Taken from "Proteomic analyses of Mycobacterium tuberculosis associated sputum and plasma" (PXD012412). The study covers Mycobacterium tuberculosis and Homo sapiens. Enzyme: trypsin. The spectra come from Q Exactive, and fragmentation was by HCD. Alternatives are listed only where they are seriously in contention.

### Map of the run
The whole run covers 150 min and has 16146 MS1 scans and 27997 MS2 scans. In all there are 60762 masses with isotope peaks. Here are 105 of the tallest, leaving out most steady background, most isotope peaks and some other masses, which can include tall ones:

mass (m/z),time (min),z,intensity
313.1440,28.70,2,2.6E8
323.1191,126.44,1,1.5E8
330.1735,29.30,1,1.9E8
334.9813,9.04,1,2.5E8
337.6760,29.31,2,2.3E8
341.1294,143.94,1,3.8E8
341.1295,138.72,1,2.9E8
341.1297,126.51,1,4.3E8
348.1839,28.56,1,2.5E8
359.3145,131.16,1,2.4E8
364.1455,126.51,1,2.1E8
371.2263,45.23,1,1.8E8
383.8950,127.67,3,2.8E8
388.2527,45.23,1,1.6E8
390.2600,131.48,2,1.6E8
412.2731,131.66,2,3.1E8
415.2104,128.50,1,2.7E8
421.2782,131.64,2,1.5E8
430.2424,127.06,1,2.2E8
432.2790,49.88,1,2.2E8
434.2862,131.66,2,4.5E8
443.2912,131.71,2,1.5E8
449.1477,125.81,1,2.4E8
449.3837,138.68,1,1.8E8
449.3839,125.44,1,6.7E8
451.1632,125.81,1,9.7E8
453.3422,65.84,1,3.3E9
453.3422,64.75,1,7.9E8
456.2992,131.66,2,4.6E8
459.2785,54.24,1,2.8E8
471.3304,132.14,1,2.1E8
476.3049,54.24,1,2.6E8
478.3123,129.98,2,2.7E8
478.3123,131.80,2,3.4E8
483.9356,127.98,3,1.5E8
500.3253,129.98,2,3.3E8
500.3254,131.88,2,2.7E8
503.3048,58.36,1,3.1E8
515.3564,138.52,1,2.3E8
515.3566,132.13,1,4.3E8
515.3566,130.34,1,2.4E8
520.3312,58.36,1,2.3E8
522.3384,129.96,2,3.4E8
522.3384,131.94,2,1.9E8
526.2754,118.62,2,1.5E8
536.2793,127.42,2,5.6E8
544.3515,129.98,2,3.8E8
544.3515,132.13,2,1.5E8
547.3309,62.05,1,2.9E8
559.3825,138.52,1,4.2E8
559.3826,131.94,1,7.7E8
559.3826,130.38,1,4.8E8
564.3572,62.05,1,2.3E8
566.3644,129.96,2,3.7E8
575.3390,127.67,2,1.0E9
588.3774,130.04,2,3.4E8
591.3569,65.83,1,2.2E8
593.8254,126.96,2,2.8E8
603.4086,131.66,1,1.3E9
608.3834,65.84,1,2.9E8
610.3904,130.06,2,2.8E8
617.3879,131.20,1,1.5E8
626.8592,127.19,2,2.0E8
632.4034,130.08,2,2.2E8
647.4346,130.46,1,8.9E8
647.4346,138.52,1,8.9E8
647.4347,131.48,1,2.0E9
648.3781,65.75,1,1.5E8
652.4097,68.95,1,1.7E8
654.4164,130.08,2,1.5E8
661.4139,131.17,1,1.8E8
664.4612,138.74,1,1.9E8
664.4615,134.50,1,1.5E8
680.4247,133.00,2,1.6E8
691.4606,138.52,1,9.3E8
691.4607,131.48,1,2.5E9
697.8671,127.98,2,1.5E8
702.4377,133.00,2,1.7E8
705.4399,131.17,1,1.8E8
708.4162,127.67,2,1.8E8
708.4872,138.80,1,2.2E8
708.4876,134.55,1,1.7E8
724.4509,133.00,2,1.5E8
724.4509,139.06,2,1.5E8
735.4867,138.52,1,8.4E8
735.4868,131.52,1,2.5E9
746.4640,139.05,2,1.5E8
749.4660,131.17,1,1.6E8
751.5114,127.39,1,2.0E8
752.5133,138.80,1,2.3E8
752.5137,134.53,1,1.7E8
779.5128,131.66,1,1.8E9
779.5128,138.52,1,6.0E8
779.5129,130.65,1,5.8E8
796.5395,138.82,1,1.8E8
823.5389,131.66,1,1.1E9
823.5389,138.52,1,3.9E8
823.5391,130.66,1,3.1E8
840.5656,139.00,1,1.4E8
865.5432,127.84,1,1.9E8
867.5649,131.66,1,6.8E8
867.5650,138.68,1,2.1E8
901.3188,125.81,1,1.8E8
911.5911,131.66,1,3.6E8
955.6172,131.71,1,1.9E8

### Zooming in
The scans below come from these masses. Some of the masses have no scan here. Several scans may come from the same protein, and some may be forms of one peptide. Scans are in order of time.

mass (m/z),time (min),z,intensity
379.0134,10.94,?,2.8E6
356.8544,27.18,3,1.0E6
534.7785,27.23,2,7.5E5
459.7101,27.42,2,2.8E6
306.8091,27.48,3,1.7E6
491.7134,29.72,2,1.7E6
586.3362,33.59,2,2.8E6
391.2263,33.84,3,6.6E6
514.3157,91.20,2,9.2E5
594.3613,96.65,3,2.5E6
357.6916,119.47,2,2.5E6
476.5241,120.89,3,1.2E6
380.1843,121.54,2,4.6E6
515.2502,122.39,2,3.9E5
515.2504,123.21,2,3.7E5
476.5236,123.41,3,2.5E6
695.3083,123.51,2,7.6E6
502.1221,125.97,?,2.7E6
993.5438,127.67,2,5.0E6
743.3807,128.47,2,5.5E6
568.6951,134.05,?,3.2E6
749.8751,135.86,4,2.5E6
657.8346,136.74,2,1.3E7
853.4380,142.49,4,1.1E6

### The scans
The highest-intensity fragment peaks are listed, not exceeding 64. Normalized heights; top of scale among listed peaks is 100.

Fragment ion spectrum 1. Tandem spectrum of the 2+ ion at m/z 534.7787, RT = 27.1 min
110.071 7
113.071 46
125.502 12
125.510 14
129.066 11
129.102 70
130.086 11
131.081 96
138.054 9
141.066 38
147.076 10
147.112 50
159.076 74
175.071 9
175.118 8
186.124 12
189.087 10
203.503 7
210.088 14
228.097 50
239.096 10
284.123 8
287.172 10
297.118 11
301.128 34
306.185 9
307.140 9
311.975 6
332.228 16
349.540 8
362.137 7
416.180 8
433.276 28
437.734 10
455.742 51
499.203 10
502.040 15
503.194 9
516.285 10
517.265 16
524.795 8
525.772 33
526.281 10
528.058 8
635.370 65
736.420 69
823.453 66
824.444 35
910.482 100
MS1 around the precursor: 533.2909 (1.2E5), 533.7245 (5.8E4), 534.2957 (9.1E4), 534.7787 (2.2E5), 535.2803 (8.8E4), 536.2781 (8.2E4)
Sequences that fit:
#1 GTSSTTTTGKK (confidence 99%)
Protein: Plasminogen (PLG, P00747)
Marked peaks: 910.482 y9, 131.081 a2, 159.076 b2, 129.102 y1-H2O, 736.420 y7, 823.453 y8, 635.370 y6, 455.742 y9²⁺, 228.097 b3-H2O, 147.112 y1, 141.066 b2-H2O, 525.772 parent-H2O²⁺, 433.276 y4, 332.228 y3, 186.124 int(GK), 130.086 y1-NH3, 147.076 int(SS-CO), 189.087 int(TS), 287.172 int(TGK), 175.071 int(SS), 416.180 b5-H2O

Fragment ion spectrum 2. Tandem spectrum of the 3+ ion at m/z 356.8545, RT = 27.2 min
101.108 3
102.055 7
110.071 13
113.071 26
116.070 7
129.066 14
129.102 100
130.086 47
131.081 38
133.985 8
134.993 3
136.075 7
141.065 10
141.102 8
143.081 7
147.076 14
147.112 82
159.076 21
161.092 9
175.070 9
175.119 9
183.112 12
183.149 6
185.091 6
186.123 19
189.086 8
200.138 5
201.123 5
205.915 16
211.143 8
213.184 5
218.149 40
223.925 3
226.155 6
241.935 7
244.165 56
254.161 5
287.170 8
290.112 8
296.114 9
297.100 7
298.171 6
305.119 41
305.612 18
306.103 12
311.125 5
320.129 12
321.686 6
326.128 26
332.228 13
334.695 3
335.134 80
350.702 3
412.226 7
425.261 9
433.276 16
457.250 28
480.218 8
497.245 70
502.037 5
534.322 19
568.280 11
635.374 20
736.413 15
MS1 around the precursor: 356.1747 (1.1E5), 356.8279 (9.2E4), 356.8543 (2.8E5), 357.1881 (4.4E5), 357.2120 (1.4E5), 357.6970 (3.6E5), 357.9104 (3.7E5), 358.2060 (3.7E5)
Same neutral mass as scan 1, at another charge and at about the same time. Shared peaks include that scan's b2, y1, y3, y4, y6 and y7.
Sequences that fit:
#1 GTSSTTTTGKK (confidence 99%)
Protein: Plasminogen (PLG, P00747)
Marked peaks: 129.102 y1-H2O, 147.112 y1, 130.086 y1-NH3, 131.081 a2, 159.076 b2, 635.374 y6, 534.322 y5, 433.276 y4, 736.413 y7, 332.228 y3, 141.065 b2-H2O, 287.170 int(TGK), 412.226 y8²⁺, 101.108 Imm-K

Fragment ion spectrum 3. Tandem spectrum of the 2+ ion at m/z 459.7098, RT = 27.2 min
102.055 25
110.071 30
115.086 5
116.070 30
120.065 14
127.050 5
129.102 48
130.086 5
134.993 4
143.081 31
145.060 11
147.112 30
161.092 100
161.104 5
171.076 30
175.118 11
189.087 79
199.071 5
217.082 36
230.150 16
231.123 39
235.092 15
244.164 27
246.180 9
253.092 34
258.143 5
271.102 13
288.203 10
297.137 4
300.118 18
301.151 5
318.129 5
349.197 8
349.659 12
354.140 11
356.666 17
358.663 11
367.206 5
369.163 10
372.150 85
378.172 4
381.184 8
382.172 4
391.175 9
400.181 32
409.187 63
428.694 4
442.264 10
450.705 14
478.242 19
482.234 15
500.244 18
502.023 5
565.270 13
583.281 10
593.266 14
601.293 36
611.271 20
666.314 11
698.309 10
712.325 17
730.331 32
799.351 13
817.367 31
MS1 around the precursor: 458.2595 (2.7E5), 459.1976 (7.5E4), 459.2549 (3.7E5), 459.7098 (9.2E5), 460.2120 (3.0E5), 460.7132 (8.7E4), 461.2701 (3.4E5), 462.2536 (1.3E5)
Sequences that fit:
#1 TSETKHDT (confidence 99%)
Protein: Carbonic anhydrase 1 (CA1, P00915)
Marked peaks: 161.092 a2, 372.150 y3, 189.087 b2, 409.187 y7²⁺, 601.293 y5, 217.082 y2-H2O, 253.092 int(HD), 400.181 b7²⁺, 730.331 y6, 817.367 y7, 171.076 b2-H2O, 110.071 Imm-H, 102.055 y1-H2O, 300.118 b3-H2O, 500.244 y4, 712.325 y6-H2O, 356.666 y6-H2O²⁺, 230.150 int(TK), 482.234 y4-H2O, 235.092 y2, 120.065 y1, 450.705 parent-H2O²⁺, 799.351 b7, 354.140 y3-H2O, 666.314 b6-H2O, 583.281 y5-H2O, 391.175 b7-H2O²⁺, 349.197 int(TKH-H2O), 381.184 int(KHD), 318.129 b3, 301.151 y5²⁺, 367.206 int(TKH)

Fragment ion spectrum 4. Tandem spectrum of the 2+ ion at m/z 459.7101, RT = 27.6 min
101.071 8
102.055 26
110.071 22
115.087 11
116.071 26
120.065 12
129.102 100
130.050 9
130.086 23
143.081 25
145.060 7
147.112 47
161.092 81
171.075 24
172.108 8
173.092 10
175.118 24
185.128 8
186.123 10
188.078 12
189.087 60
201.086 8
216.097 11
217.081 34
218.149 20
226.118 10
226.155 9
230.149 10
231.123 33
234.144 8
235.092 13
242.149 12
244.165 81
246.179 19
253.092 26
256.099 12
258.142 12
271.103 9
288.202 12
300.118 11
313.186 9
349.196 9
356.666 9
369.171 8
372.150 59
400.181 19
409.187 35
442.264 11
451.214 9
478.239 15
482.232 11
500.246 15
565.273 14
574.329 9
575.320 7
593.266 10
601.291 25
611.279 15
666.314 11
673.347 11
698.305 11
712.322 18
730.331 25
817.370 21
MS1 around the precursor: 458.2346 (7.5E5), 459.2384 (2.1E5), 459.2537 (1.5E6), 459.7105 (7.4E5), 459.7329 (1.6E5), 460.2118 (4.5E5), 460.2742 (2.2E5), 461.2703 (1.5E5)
The same precursor as scan 3 and at about the same time. Recurring here: that scan's y1, y2, y3, y4, y5, y6, y7 and y7²⁺.
Sequences that fit:
#1 TSETKHDT (confidence 99%)
Protein: Carbonic anhydrase 1 (CA1, P00915)
Marked peaks: 161.092 a2, 189.087 b2, 372.150 y3, 409.187 y7²⁺, 217.081 y2-H2O, 102.055 y1-H2O, 253.092 int(HD), 601.291 y5, 730.331 y6, 171.075 b2-H2O, 110.071 Imm-H, 817.370 y7, 400.181 b7²⁺, 712.322 y6-H2O, 500.246 y4, 235.092 y2, 120.065 y1, 300.118 b3-H2O, 666.314 b6-H2O, 482.232 y4-H2O, 230.149 int(TK), 356.666 y6-H2O²⁺

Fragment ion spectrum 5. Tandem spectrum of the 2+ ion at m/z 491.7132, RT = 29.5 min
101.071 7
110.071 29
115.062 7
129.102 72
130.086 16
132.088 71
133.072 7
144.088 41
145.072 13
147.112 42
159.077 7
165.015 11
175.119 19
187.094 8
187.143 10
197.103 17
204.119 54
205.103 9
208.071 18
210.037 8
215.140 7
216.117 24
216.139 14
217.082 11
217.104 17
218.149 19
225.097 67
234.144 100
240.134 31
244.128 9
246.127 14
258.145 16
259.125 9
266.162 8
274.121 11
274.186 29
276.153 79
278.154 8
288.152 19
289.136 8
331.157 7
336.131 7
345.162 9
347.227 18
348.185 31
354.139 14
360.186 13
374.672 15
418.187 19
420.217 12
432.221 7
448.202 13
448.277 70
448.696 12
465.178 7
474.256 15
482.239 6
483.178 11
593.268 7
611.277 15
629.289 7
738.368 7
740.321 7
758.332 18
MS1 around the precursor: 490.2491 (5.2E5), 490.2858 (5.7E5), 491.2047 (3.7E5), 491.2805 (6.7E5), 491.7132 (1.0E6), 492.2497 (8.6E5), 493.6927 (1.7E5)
Sequences that fit:
#1 SHEESHKE (confidence 99%)
Protein: Protein S100-A8 (S100A8, P05109)
Marked peaks: 276.153 y2, 225.097 b2, 110.071 Imm-H, 418.187 b7²⁺, 758.332 y6, 197.103 a2, 258.145 y2-H2O, 611.277 y5-H2O, 354.139 b3, 448.202 y7²⁺, 483.178 b4, 259.125 y2-NH3, 465.178 b4-H2O, 740.321 y6-H2O, 336.131 b3-H2O, 629.289 y5, 482.239 y4-H2O

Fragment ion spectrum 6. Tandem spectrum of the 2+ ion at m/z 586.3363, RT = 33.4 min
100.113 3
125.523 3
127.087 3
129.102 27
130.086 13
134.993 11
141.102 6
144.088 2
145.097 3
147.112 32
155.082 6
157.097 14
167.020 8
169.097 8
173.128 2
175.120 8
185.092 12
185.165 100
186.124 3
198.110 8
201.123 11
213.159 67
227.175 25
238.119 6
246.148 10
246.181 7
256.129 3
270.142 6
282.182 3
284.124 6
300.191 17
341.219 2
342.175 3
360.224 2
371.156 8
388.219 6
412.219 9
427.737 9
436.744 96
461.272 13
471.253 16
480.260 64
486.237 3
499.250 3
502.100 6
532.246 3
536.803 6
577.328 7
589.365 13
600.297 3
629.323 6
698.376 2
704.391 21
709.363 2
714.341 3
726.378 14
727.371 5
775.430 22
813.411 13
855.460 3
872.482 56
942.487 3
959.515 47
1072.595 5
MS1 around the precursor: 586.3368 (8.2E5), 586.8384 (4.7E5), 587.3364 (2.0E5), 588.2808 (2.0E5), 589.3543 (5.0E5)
Sequences that fit:
#1 VLSPADKTNVK (confidence 99%)
Protein: Hemoglobin subunit alpha (HBA1, P69905) (or a close relative)
Marked peaks: 185.165 a2, 436.744 y8²⁺, 213.159 b2, 480.260 y9²⁺, 872.482 y8, 959.515 y9, 147.112 y1, 129.102 y1-H2O, 775.430 y7, 704.391 y6, 300.191 b3, 471.253 y9-H2O²⁺, 157.097 int(SP-CO), 461.272 y4, 589.365 y5, 130.086 y1-NH3, 185.092 int(SP), 201.123 int(LS), 427.737 y8-H2O²⁺, 412.219 int(PADK), 371.156 int(SPAD), 169.097 int(PA), 246.181 y2, 577.328 parent-H2O²⁺, 141.102 int(PA-CO), 238.119 int(SPA-H2O), 284.124 int(PAD), 388.219 y7²⁺, 536.803 y10²⁺, 1072.595 y10, 256.129 int(SPA), 282.182 b3-H2O, 942.487 y9-NH3, 855.460 y8-NH3, 173.128 int(LS-CO), 360.224 y3

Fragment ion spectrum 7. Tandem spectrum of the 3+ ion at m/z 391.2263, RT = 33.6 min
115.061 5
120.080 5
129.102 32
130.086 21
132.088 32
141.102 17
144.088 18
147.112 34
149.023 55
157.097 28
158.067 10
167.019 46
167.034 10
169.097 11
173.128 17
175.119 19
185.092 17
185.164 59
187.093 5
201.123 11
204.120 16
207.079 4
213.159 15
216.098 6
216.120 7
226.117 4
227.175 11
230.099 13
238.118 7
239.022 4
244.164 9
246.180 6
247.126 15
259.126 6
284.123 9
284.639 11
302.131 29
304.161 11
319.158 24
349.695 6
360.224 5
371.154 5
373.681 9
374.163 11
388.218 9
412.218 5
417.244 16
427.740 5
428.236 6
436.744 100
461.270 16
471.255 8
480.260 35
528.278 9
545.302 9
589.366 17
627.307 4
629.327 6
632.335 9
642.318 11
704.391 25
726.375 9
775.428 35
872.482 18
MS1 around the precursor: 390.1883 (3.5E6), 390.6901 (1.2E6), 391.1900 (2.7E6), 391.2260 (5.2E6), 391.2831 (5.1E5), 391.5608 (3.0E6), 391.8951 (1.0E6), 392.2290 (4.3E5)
The same neutral mass as scan 6, in a different charge state and at about the same time. The peaks in common include scan 6's y4, y5, y6, y7, y7²⁺, y8, y8²⁺ and y9²⁺.
Sequences that fit:
#1 VLSPADKTNVK (confidence 99%)
Protein: Hemoglobin subunit alpha (HBA1, P69905) (or a close relative)
Marked peaks: 436.744 y8²⁺, 185.164 a2, 480.260 y9²⁺, 775.428 y7, 147.112 y1, 129.102 y1-H2O, 704.391 y6, 130.086 y1-NH3, 872.482 y8, 589.366 y5, 461.270 y4, 213.159 b2, 388.218 y7²⁺, 284.123 int(PAD), 471.255 y9-H2O²⁺, 246.180 y2, 412.218 int(PADK), 360.224 y3, 427.740 y8-H2O²⁺, 371.154 int(SPAD), 627.307 int(PADKTN)

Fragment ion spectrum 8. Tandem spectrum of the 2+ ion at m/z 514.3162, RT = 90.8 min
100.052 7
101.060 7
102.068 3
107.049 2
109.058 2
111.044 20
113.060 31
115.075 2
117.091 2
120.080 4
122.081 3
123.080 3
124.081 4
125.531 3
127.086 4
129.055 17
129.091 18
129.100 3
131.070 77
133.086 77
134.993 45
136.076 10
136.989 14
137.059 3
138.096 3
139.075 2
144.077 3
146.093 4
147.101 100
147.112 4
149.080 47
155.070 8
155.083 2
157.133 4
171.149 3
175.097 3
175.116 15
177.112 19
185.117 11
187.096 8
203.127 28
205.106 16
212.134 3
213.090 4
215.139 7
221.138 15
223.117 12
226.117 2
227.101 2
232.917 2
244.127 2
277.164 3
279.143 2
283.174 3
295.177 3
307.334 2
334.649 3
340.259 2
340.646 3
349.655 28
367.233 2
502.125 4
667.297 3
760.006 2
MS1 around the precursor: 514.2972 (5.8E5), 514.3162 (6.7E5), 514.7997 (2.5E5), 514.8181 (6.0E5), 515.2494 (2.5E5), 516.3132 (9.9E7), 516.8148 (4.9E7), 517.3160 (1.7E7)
Sequences that fit: no reliable match

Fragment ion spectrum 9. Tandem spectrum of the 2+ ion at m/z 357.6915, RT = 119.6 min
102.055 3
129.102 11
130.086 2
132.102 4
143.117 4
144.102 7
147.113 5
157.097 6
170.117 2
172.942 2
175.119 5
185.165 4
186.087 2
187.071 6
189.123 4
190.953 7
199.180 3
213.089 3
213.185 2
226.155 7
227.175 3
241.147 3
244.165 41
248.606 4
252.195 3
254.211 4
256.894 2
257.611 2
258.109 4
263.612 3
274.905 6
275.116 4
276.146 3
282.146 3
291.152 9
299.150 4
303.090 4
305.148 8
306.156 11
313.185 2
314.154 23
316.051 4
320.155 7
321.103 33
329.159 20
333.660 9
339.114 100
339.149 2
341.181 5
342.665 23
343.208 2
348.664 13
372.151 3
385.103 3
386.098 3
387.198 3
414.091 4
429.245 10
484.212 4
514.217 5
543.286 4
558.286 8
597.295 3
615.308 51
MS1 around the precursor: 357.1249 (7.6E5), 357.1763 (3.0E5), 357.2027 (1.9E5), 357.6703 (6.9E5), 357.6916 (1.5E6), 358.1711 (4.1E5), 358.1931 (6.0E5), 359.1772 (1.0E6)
Sequences that fit:
#1 VGEANPK (confidence 98%)
Protein: Carbonic anhydrase 1 (CA1, P00915)
Marked peaks: 615.308 y6, 244.165 y2, 129.102 a2, 429.245 y4, 558.286 y5, 226.155 y2-H2O, 157.097 b2, 341.181 y3-NH3, 147.113 y1, 299.150 y6-H2O²⁺, 258.109 int(GEA), 372.151 int(GEAN), 102.055 Imm-E, 597.295 y6-H2O, 130.086 y1-NH3

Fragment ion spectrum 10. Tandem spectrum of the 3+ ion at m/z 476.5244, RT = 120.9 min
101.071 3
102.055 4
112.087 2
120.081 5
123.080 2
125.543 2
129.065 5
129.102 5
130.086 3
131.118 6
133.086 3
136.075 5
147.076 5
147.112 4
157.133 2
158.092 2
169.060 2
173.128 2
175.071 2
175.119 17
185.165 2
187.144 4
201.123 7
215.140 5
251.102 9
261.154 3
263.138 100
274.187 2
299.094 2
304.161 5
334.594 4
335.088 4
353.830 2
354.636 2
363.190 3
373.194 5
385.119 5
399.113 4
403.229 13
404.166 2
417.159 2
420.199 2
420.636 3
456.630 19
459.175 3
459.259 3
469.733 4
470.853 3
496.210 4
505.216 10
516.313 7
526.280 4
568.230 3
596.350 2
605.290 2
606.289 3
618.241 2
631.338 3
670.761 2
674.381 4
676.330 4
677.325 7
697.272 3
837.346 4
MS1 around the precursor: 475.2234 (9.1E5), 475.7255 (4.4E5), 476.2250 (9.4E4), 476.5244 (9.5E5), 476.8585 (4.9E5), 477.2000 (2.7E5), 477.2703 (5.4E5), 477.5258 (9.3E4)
Sequences that fit:
#1 SSEDPNEDIVER, carrying a calcium ion in place of two protons (+37.947 Da) at an undetermined site (confidence 90%)
Protein: Immunoglobulin J chain (JCHAIN, P01591)
Marked peaks: 175.119 y1, 403.229 y3, 516.313 y4, 304.161 y2, 147.076 a2, 102.055 Imm-E, 631.338 y5, 470.853 parent-NH3³⁺, 112.087 Imm-R-NH3, 618.241 y10-H2O²⁺, 670.761 y11²⁺, 175.071 b2, 158.092 y1-NH3

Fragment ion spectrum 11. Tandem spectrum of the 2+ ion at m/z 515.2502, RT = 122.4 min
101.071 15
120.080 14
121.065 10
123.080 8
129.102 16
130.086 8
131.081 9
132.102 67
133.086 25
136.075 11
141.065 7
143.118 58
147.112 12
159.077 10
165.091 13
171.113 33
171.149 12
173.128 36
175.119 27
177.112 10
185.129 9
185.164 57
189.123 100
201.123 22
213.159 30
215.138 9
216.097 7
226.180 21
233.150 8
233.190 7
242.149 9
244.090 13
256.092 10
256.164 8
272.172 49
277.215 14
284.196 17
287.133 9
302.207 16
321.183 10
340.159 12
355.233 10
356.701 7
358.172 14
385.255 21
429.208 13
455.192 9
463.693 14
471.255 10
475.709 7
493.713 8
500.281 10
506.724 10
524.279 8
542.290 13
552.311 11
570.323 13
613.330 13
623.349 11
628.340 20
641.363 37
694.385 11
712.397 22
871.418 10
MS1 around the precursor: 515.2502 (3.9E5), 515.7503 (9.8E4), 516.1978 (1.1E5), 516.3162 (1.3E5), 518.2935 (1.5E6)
Sequences that fit:
#1 GTDQQDIPR (confidence 99%)
Protein: Isoform 2 of Proline-rich protein 4 (PRR4, Q16378-2)
Marked peaks: 272.172 y2, 175.119 y1, 385.255 y3, 628.340 y5, 101.071 Imm-Q, 871.418 y7, 500.281 y4, 256.092 b3-H2O, 159.077 b2, 131.081 a2, 141.065 b2-H2O

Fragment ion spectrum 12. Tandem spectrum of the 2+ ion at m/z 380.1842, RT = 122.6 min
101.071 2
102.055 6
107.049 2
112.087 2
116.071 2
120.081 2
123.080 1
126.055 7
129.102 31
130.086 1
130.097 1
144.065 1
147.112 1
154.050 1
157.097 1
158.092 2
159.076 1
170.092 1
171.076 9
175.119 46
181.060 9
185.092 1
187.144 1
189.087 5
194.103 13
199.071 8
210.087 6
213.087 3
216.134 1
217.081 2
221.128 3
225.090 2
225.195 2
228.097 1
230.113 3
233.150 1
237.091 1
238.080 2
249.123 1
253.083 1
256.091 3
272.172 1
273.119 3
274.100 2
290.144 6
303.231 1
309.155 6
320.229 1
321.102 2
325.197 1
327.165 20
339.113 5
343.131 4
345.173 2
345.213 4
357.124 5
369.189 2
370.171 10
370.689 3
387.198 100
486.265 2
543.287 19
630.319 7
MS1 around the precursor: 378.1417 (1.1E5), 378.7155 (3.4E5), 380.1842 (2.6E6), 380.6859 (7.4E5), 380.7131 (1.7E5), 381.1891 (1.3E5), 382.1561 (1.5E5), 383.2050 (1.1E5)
Sequences that fit:
#1 ESGVPDR (confidence 99%)
Protein: Immunoglobulin kappa variable 4-1 (IGKV4-1, P06312)
Marked peaks: 387.198 y3, 175.119 y1, 129.102 int(GV-CO), 543.287 y5, 370.171 y3-NH3, 199.071 b2-H2O, 630.319 y6, 290.144 y2, 102.055 a1, 189.087 a2, 273.119 y2-NH3, 213.087 int(PD), 256.091 b3-H2O, 486.265 y4, 217.081 b2, 158.092 y1-NH3, 274.100 b3, 369.189 y3-H2O, 112.087 Imm-R-NH3, 157.097 int(GV), 185.092 int(PD-CO)

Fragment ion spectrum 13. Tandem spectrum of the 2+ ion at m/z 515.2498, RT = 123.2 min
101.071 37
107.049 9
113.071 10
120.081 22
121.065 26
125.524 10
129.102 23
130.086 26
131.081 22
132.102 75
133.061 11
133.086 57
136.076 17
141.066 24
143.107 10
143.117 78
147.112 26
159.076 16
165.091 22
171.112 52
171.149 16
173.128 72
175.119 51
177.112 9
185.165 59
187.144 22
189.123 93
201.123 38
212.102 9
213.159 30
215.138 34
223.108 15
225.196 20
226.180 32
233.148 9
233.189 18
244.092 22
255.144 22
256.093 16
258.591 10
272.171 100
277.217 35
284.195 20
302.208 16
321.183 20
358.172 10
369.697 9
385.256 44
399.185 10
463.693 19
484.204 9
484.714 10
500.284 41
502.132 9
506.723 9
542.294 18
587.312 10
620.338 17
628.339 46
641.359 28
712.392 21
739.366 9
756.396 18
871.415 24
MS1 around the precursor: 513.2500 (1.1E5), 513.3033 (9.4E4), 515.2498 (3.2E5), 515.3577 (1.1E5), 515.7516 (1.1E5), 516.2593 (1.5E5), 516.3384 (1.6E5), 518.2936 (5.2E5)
The same precursor as scan 11. The peaks in common include scan 11's b2, y1, y2, y3, y4, y5 and y7.
Sequences that fit:
#1 GTDQQDIPR (confidence 99%)
Protein: Isoform 2 of Proline-rich protein 4 (PRR4, Q16378-2)
Marked peaks: 272.171 y2, 175.119 y1, 628.339 y5, 385.256 y3, 500.284 y4, 101.071 Imm-Q, 141.066 b2-H2O, 871.415 y7, 255.144 y2-NH3, 131.081 a2, 756.396 y6, 256.093 b3-H2O, 159.076 b2, 369.697 y6-H2O²⁺, 739.366 y6-NH3

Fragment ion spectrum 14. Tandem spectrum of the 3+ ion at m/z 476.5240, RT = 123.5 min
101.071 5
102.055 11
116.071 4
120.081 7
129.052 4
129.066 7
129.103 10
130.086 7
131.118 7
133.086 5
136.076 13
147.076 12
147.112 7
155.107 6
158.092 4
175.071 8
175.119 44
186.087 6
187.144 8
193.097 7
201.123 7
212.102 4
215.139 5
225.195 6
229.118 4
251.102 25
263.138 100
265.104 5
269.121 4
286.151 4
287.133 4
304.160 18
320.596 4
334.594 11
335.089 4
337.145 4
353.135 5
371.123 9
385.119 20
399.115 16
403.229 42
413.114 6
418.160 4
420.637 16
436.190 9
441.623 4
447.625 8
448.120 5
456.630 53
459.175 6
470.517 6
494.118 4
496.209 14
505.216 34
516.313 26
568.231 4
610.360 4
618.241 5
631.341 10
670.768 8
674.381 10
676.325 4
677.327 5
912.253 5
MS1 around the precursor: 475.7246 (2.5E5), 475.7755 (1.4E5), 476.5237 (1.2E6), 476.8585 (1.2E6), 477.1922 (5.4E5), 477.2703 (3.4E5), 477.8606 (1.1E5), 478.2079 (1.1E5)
The same precursor as scan 10, but 3 min later. Recurring here: that scan's b2, y1, y2, y3, y4, y5 and y11²⁺.
Sequences that fit:
#1 SSEDPNEDIVER with a calcium ion in place of two protons (+37.947 Da); the site is not settled (confidence 90%)
Protein: Immunoglobulin J chain (JCHAIN, P01591)
Marked peaks: 175.119 y1, 403.229 y3, 516.313 y4, 304.160 y2, 147.076 a2, 102.055 Imm-E, 631.341 y5, 670.768 y11²⁺, 175.071 b2, 470.517 parent-H2O³⁺, 912.253 b8, 618.241 y10-H2O²⁺, 158.092 y1-NH3, 494.118 int(ED(ca)PN), 286.151 y2-H2O, 287.133 y2-NH3

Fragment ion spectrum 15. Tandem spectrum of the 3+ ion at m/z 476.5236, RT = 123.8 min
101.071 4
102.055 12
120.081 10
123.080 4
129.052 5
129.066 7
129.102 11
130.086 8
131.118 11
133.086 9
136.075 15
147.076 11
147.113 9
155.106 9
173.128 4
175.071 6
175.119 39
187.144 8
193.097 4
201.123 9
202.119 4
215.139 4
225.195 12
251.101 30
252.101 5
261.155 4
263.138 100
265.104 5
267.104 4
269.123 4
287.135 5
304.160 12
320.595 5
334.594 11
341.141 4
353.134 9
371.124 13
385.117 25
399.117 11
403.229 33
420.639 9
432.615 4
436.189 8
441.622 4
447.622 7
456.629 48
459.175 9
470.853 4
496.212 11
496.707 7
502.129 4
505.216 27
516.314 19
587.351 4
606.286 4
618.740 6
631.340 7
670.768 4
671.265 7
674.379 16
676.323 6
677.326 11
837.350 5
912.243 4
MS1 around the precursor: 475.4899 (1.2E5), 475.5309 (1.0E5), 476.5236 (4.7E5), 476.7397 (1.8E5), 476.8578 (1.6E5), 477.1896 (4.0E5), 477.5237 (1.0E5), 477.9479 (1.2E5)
The same precursor as scan 14 and at about the same time. A modification may sit on another residue here, which would move the fragments between the two sites. Shared peaks include scan 14's b2, b8, y1, y2, y3, y4, y5 and y11²⁺.
Sequences that fit:
#1 SSEDPNEDIVER with a calcium ion in place of two protons (+37.947 Da); the site is not settled (confidence 90%)
Protein: Immunoglobulin J chain (JCHAIN, P01591)
Marked peaks: 175.119 y1, 403.229 y3, 505.216 y8²⁺, 516.314 y4, 102.055 Imm-E, 304.160 y2, 496.212 y8-H2O²⁺, 147.076 a2, 631.340 y5, 496.707 y8-NH3²⁺, 671.265 y11²⁺ M+1, 618.740 y10-NH3²⁺, 175.071 b2, 287.135 y2-NH3, 202.119 y3²⁺, 670.768 y11²⁺, 470.853 parent-NH3³⁺, 912.243 b8

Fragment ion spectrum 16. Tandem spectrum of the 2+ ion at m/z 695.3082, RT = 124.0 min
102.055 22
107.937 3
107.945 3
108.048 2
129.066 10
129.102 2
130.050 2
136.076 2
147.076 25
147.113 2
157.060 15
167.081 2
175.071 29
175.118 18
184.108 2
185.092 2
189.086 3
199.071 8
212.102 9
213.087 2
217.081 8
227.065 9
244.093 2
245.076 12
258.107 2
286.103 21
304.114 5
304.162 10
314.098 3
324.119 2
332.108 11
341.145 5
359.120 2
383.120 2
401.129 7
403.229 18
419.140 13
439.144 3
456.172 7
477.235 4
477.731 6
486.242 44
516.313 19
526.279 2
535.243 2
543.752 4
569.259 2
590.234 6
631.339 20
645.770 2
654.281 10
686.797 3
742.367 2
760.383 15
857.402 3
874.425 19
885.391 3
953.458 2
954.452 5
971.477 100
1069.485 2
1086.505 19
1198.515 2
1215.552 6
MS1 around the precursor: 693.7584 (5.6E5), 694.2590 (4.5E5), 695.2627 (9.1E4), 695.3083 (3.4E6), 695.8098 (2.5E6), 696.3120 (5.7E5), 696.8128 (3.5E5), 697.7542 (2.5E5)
Compared with scan 15, this peptide measures about 37.95 Da lighter. Shared peaks include that scan's b2, y1, y2, y3, y4 and y5. Shifted by that mass, divided by the ion's charge: scan 15's y8²⁺ to 486.242.
Sequences that fit:
#1 SSEDPNEDIVER (confidence 99%)
Protein: Immunoglobulin J chain (JCHAIN, P01591)
Marked peaks: 971.477 y8, 486.242 y8²⁺, 175.071 b2, 147.076 a2, 102.055 Imm-E, 286.103 b3-H2O, 631.339 y5, 874.425 y7, 516.313 y4, 1086.505 y9, 175.118 y1, 403.229 y3, 157.060 b2-H2O, 760.383 y6, 419.140 b4, 245.076 int(ED), 332.108 int(SED), 304.162 y2, 227.065 int(ED-H2O), 212.102 int(PN), 217.081 int(SE), 199.071 int(SE-H2O), 456.172 int(EDPN), 401.129 b4-H2O, 1215.552 y10, 477.731 y8-NH3²⁺, 304.114 b3, 341.145 int(PNE), 954.452 y8-NH3, 543.752 y9²⁺, 477.235 y8-H2O²⁺, 857.402 y7-NH3, 189.086 int(SE-CO), 686.797 parent-NH3²⁺, 314.098 int(SED-H2O), 569.259 int(PNEDI), 185.092 int(DP-CO), 535.243 y9-NH3²⁺, 213.087 int(DP), 1198.515 y10-NH3, 742.367 y6-H2O, 953.458 y8-H2O, 184.108 int(PN-CO), 1069.485 y9-NH3, 359.120 int(NED), 244.093 int(NE)

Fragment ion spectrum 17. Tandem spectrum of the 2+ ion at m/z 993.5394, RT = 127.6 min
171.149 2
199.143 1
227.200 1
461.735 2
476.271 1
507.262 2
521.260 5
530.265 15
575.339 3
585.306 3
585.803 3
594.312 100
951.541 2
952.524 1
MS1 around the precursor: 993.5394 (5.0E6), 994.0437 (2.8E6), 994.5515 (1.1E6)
Sequences that fit:
#1 M(ox)QAAYQKVVAGVANALAHK (confidence 35%)
Protein: Hemoglobin subunit delta (HBD, P02042) (or a close relative), if the peptide is right
Marked peaks: 575.339 y12²⁺, 951.541 y10, 476.271 y10²⁺

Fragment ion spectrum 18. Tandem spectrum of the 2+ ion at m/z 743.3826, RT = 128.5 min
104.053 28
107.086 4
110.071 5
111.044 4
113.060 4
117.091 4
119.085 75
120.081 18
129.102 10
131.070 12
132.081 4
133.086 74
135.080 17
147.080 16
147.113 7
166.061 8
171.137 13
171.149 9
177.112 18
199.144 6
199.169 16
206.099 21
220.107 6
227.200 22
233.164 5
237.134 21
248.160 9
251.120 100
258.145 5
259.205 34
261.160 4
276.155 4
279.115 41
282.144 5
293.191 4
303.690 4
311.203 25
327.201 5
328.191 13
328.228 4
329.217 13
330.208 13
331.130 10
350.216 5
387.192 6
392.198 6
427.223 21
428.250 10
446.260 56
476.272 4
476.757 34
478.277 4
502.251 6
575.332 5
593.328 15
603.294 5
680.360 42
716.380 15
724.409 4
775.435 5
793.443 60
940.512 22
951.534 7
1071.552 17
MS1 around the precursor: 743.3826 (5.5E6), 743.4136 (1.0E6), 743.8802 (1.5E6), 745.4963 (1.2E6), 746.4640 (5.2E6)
Sequences that fit:
#1 LERM(ox)FLSFPTTK (confidence 90%)
Protein: Hemoglobin subunit alpha (HBA1, P69905) (or a close relative)
Marked peaks: 793.443 y7, 446.260 y4, 680.360 y6, 104.053 Imm-M, 940.512 y8, 120.081 Imm-F, 593.328 y5, 129.102 y1-H2O, 428.250 y4-H2O, 248.160 y2, 147.113 y1, 775.435 y7-H2O

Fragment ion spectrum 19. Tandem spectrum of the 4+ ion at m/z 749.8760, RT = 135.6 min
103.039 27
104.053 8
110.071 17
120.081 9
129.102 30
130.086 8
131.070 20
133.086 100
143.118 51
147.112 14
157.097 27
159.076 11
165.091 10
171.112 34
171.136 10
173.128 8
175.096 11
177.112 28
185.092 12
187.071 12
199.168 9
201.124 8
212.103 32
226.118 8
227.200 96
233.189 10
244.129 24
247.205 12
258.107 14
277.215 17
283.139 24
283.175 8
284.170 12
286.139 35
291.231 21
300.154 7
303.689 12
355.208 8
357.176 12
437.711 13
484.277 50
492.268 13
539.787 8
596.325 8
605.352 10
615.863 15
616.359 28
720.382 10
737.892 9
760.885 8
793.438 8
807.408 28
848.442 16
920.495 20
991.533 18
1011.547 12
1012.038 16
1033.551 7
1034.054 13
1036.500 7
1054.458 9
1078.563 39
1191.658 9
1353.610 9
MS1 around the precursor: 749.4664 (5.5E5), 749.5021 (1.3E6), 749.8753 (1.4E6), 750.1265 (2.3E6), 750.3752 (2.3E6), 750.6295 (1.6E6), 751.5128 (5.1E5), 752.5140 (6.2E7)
Sequences that fit:
#1 VADALTNAVAHVDDMPNALSALSDLHAHK (confidence 99%)
Protein: Hemoglobin subunit alpha (HBA1, P69905) (or a close relative)
Marked peaks: 143.118 a2, 1078.563 y10, 286.139 b3, 171.112 b2, 129.102 y1-H2O, 807.408 y7, 283.139 int(PNA), 920.495 y8, 991.533 y9, 110.071 Imm-H, 258.107 int(ADA), 147.112 y1, 492.268 y4, 357.176 b4, 284.170 y2, 720.382 y6, 605.352 y5, 1191.658 y11, 539.787 y10²⁺, 596.325 y11²⁺, 130.086 y1-NH3, 355.208 y3, 104.053 Imm-M, 300.154 int(DAL)

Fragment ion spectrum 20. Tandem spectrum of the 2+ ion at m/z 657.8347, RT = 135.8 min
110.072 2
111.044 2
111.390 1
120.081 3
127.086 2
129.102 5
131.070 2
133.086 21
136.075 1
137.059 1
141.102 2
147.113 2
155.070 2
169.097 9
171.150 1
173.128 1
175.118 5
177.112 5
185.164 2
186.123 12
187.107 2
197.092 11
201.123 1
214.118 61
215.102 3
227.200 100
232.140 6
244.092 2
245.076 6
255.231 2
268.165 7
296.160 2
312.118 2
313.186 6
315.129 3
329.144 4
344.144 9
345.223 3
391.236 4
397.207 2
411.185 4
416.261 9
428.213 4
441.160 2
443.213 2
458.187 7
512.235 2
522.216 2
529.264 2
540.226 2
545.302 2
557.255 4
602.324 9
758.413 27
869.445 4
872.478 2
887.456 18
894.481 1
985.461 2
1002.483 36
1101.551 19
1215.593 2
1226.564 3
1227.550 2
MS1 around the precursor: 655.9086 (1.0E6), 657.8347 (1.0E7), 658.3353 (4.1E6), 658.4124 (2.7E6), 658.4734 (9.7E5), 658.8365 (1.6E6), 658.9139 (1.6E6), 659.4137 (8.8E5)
Sequences that fit:
#1 VNVDEVGGEALGR (confidence 99%)
Protein: Hemoglobin subunit beta (HBB, P68871) (or a close relative)
Marked peaks: 214.118 b2, 1002.483 y10, 758.413 y8, 1101.551 y11, 887.456 y9, 186.123 a2, 197.092 b2-NH3, 344.144 int(VDE), 416.261 y4, 602.324 y6, 458.187 int(NVDE), 232.140 y2, 245.076 int(DE), 313.186 b3, 175.118 y1, 329.144 int(NVD), 428.213 b4, 557.255 b5, 869.445 y9-H2O, 411.185 b4-NH3, 215.102 int(VD), 345.223 y3, 315.129 int(GGEA), 1215.593 y12, 540.226 b5-NH3, 443.213 int(VDEV), 529.264 a5, 545.302 y5, 296.160 b3-NH3, 187.107 int(VD-CO), 985.461 y10-NH3, 244.092 int(GGE)

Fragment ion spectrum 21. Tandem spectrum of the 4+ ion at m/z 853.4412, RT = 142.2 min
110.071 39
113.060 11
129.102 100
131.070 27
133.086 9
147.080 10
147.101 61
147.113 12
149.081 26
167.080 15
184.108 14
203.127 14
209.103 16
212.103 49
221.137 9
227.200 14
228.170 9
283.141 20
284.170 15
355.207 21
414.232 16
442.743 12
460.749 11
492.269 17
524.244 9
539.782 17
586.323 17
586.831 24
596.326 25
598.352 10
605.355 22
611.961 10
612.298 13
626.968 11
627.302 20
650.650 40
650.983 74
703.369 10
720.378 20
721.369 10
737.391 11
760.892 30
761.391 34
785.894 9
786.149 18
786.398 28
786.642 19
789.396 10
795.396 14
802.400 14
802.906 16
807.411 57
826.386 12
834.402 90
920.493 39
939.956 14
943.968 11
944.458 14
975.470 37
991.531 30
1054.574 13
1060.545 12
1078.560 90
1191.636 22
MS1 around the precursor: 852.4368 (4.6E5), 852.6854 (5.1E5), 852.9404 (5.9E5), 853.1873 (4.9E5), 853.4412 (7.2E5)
Sequences that fit:
#1 KVADALTNAVAHVDDM(ox)PNALSALSDLHAHKLR as its M+1 isotope (confidence 20%)
#2 KVADALTNAVAHVDDM(ox)PNALSALSDLHAHKLR(cit) (confidence 5%)
Protein: Hemoglobin subunit alpha (HBA1, P69905) (or a close relative), if the peptide is right
Marked peaks, assuming the first: 834.402 b16²⁺, 650.983 b19³⁺ M+1, 650.650 b19³⁺, 110.071 Imm-H, 975.470 b19²⁺, 761.391 b15²⁺ M+1, 760.892 b15²⁺, 596.326 b12²⁺, 586.831 y10-NH3²⁺, 1191.636 b12, 627.302 b18³⁺ M+1, 283.141 int(PNA), 414.232 b4, 939.956 b18²⁺, 1054.574 b11, 442.743 b9²⁺, 626.968 b18³⁺, 598.352 b6, 703.369 b14²⁺, 228.170 b2

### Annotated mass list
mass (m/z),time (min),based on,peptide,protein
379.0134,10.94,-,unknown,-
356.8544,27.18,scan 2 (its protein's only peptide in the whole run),GTSSTTTTGKK,PLG (rests on one peptide)
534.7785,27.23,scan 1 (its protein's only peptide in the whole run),GTSSTTTTGKK,PLG (rests on one peptide)
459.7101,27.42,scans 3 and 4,TSETKHDT,CA1
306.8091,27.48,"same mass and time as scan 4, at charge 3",TSETKHDT,CA1
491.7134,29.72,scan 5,SHEESHKE,S100A8
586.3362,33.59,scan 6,VLSPADKTNVK,HBA1 (or a close relative)
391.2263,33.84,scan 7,VLSPADKTNVK,HBA1 (or a close relative)
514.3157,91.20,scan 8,unknown,-
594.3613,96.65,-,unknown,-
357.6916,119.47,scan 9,VGEANPK,CA1
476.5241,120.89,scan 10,"SSEDPNEDIVER, carrying a calcium ion in place of two protons (+37.947 Da) at an undetermined site",JCHAIN
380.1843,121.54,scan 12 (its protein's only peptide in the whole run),ESGVPDR,IGKV4-1 (rests on one peptide)
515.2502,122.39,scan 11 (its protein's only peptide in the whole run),GTDQQDIPR,PRR4 (rests on one peptide)
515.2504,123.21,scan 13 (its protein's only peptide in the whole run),GTDQQDIPR,PRR4 (rests on one peptide)
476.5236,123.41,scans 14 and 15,SSEDPNEDIVER + a calcium ion in place of two protons (+37.947 Da) (site open),JCHAIN
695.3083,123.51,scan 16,SSEDPNEDIVER,JCHAIN
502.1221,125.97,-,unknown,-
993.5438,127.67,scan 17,M(ox)QAAYQKVVAGVANALAHK (only a guess),"HBD (or a close relative), if the peptide is right"
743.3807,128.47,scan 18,LERM(ox)FLSFPTTK,HBA1 (or a close relative)
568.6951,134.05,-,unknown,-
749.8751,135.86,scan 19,VADALTNAVAHVDDMPNALSALSDLHAHK,HBA1 (or a close relative)
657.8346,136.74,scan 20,VNVDEVGGEALGR,HBB (or a close relative)
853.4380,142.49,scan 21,KVADALTNAVAHVDDM(ox)PNALSALSDLHAHKLR as its M+1 isotope (only a guess),"HBA1 (or a close relative), if the peptide is right"

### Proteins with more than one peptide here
- Scans 3, 4 and 9: 2 peptides of Carbonic anhydrase 1 (CA1, P00915). These scans cover residues 36-43 and 151-157 of its 261 residues.
- Scans 6, 7, 18 and 19: 3 peptides of Hemoglobin subunit alpha (HBA1, P69905). These scans cover residues 2-12, 30-41 and 63-91 of its 142 residues. Scan 21 may belong here too.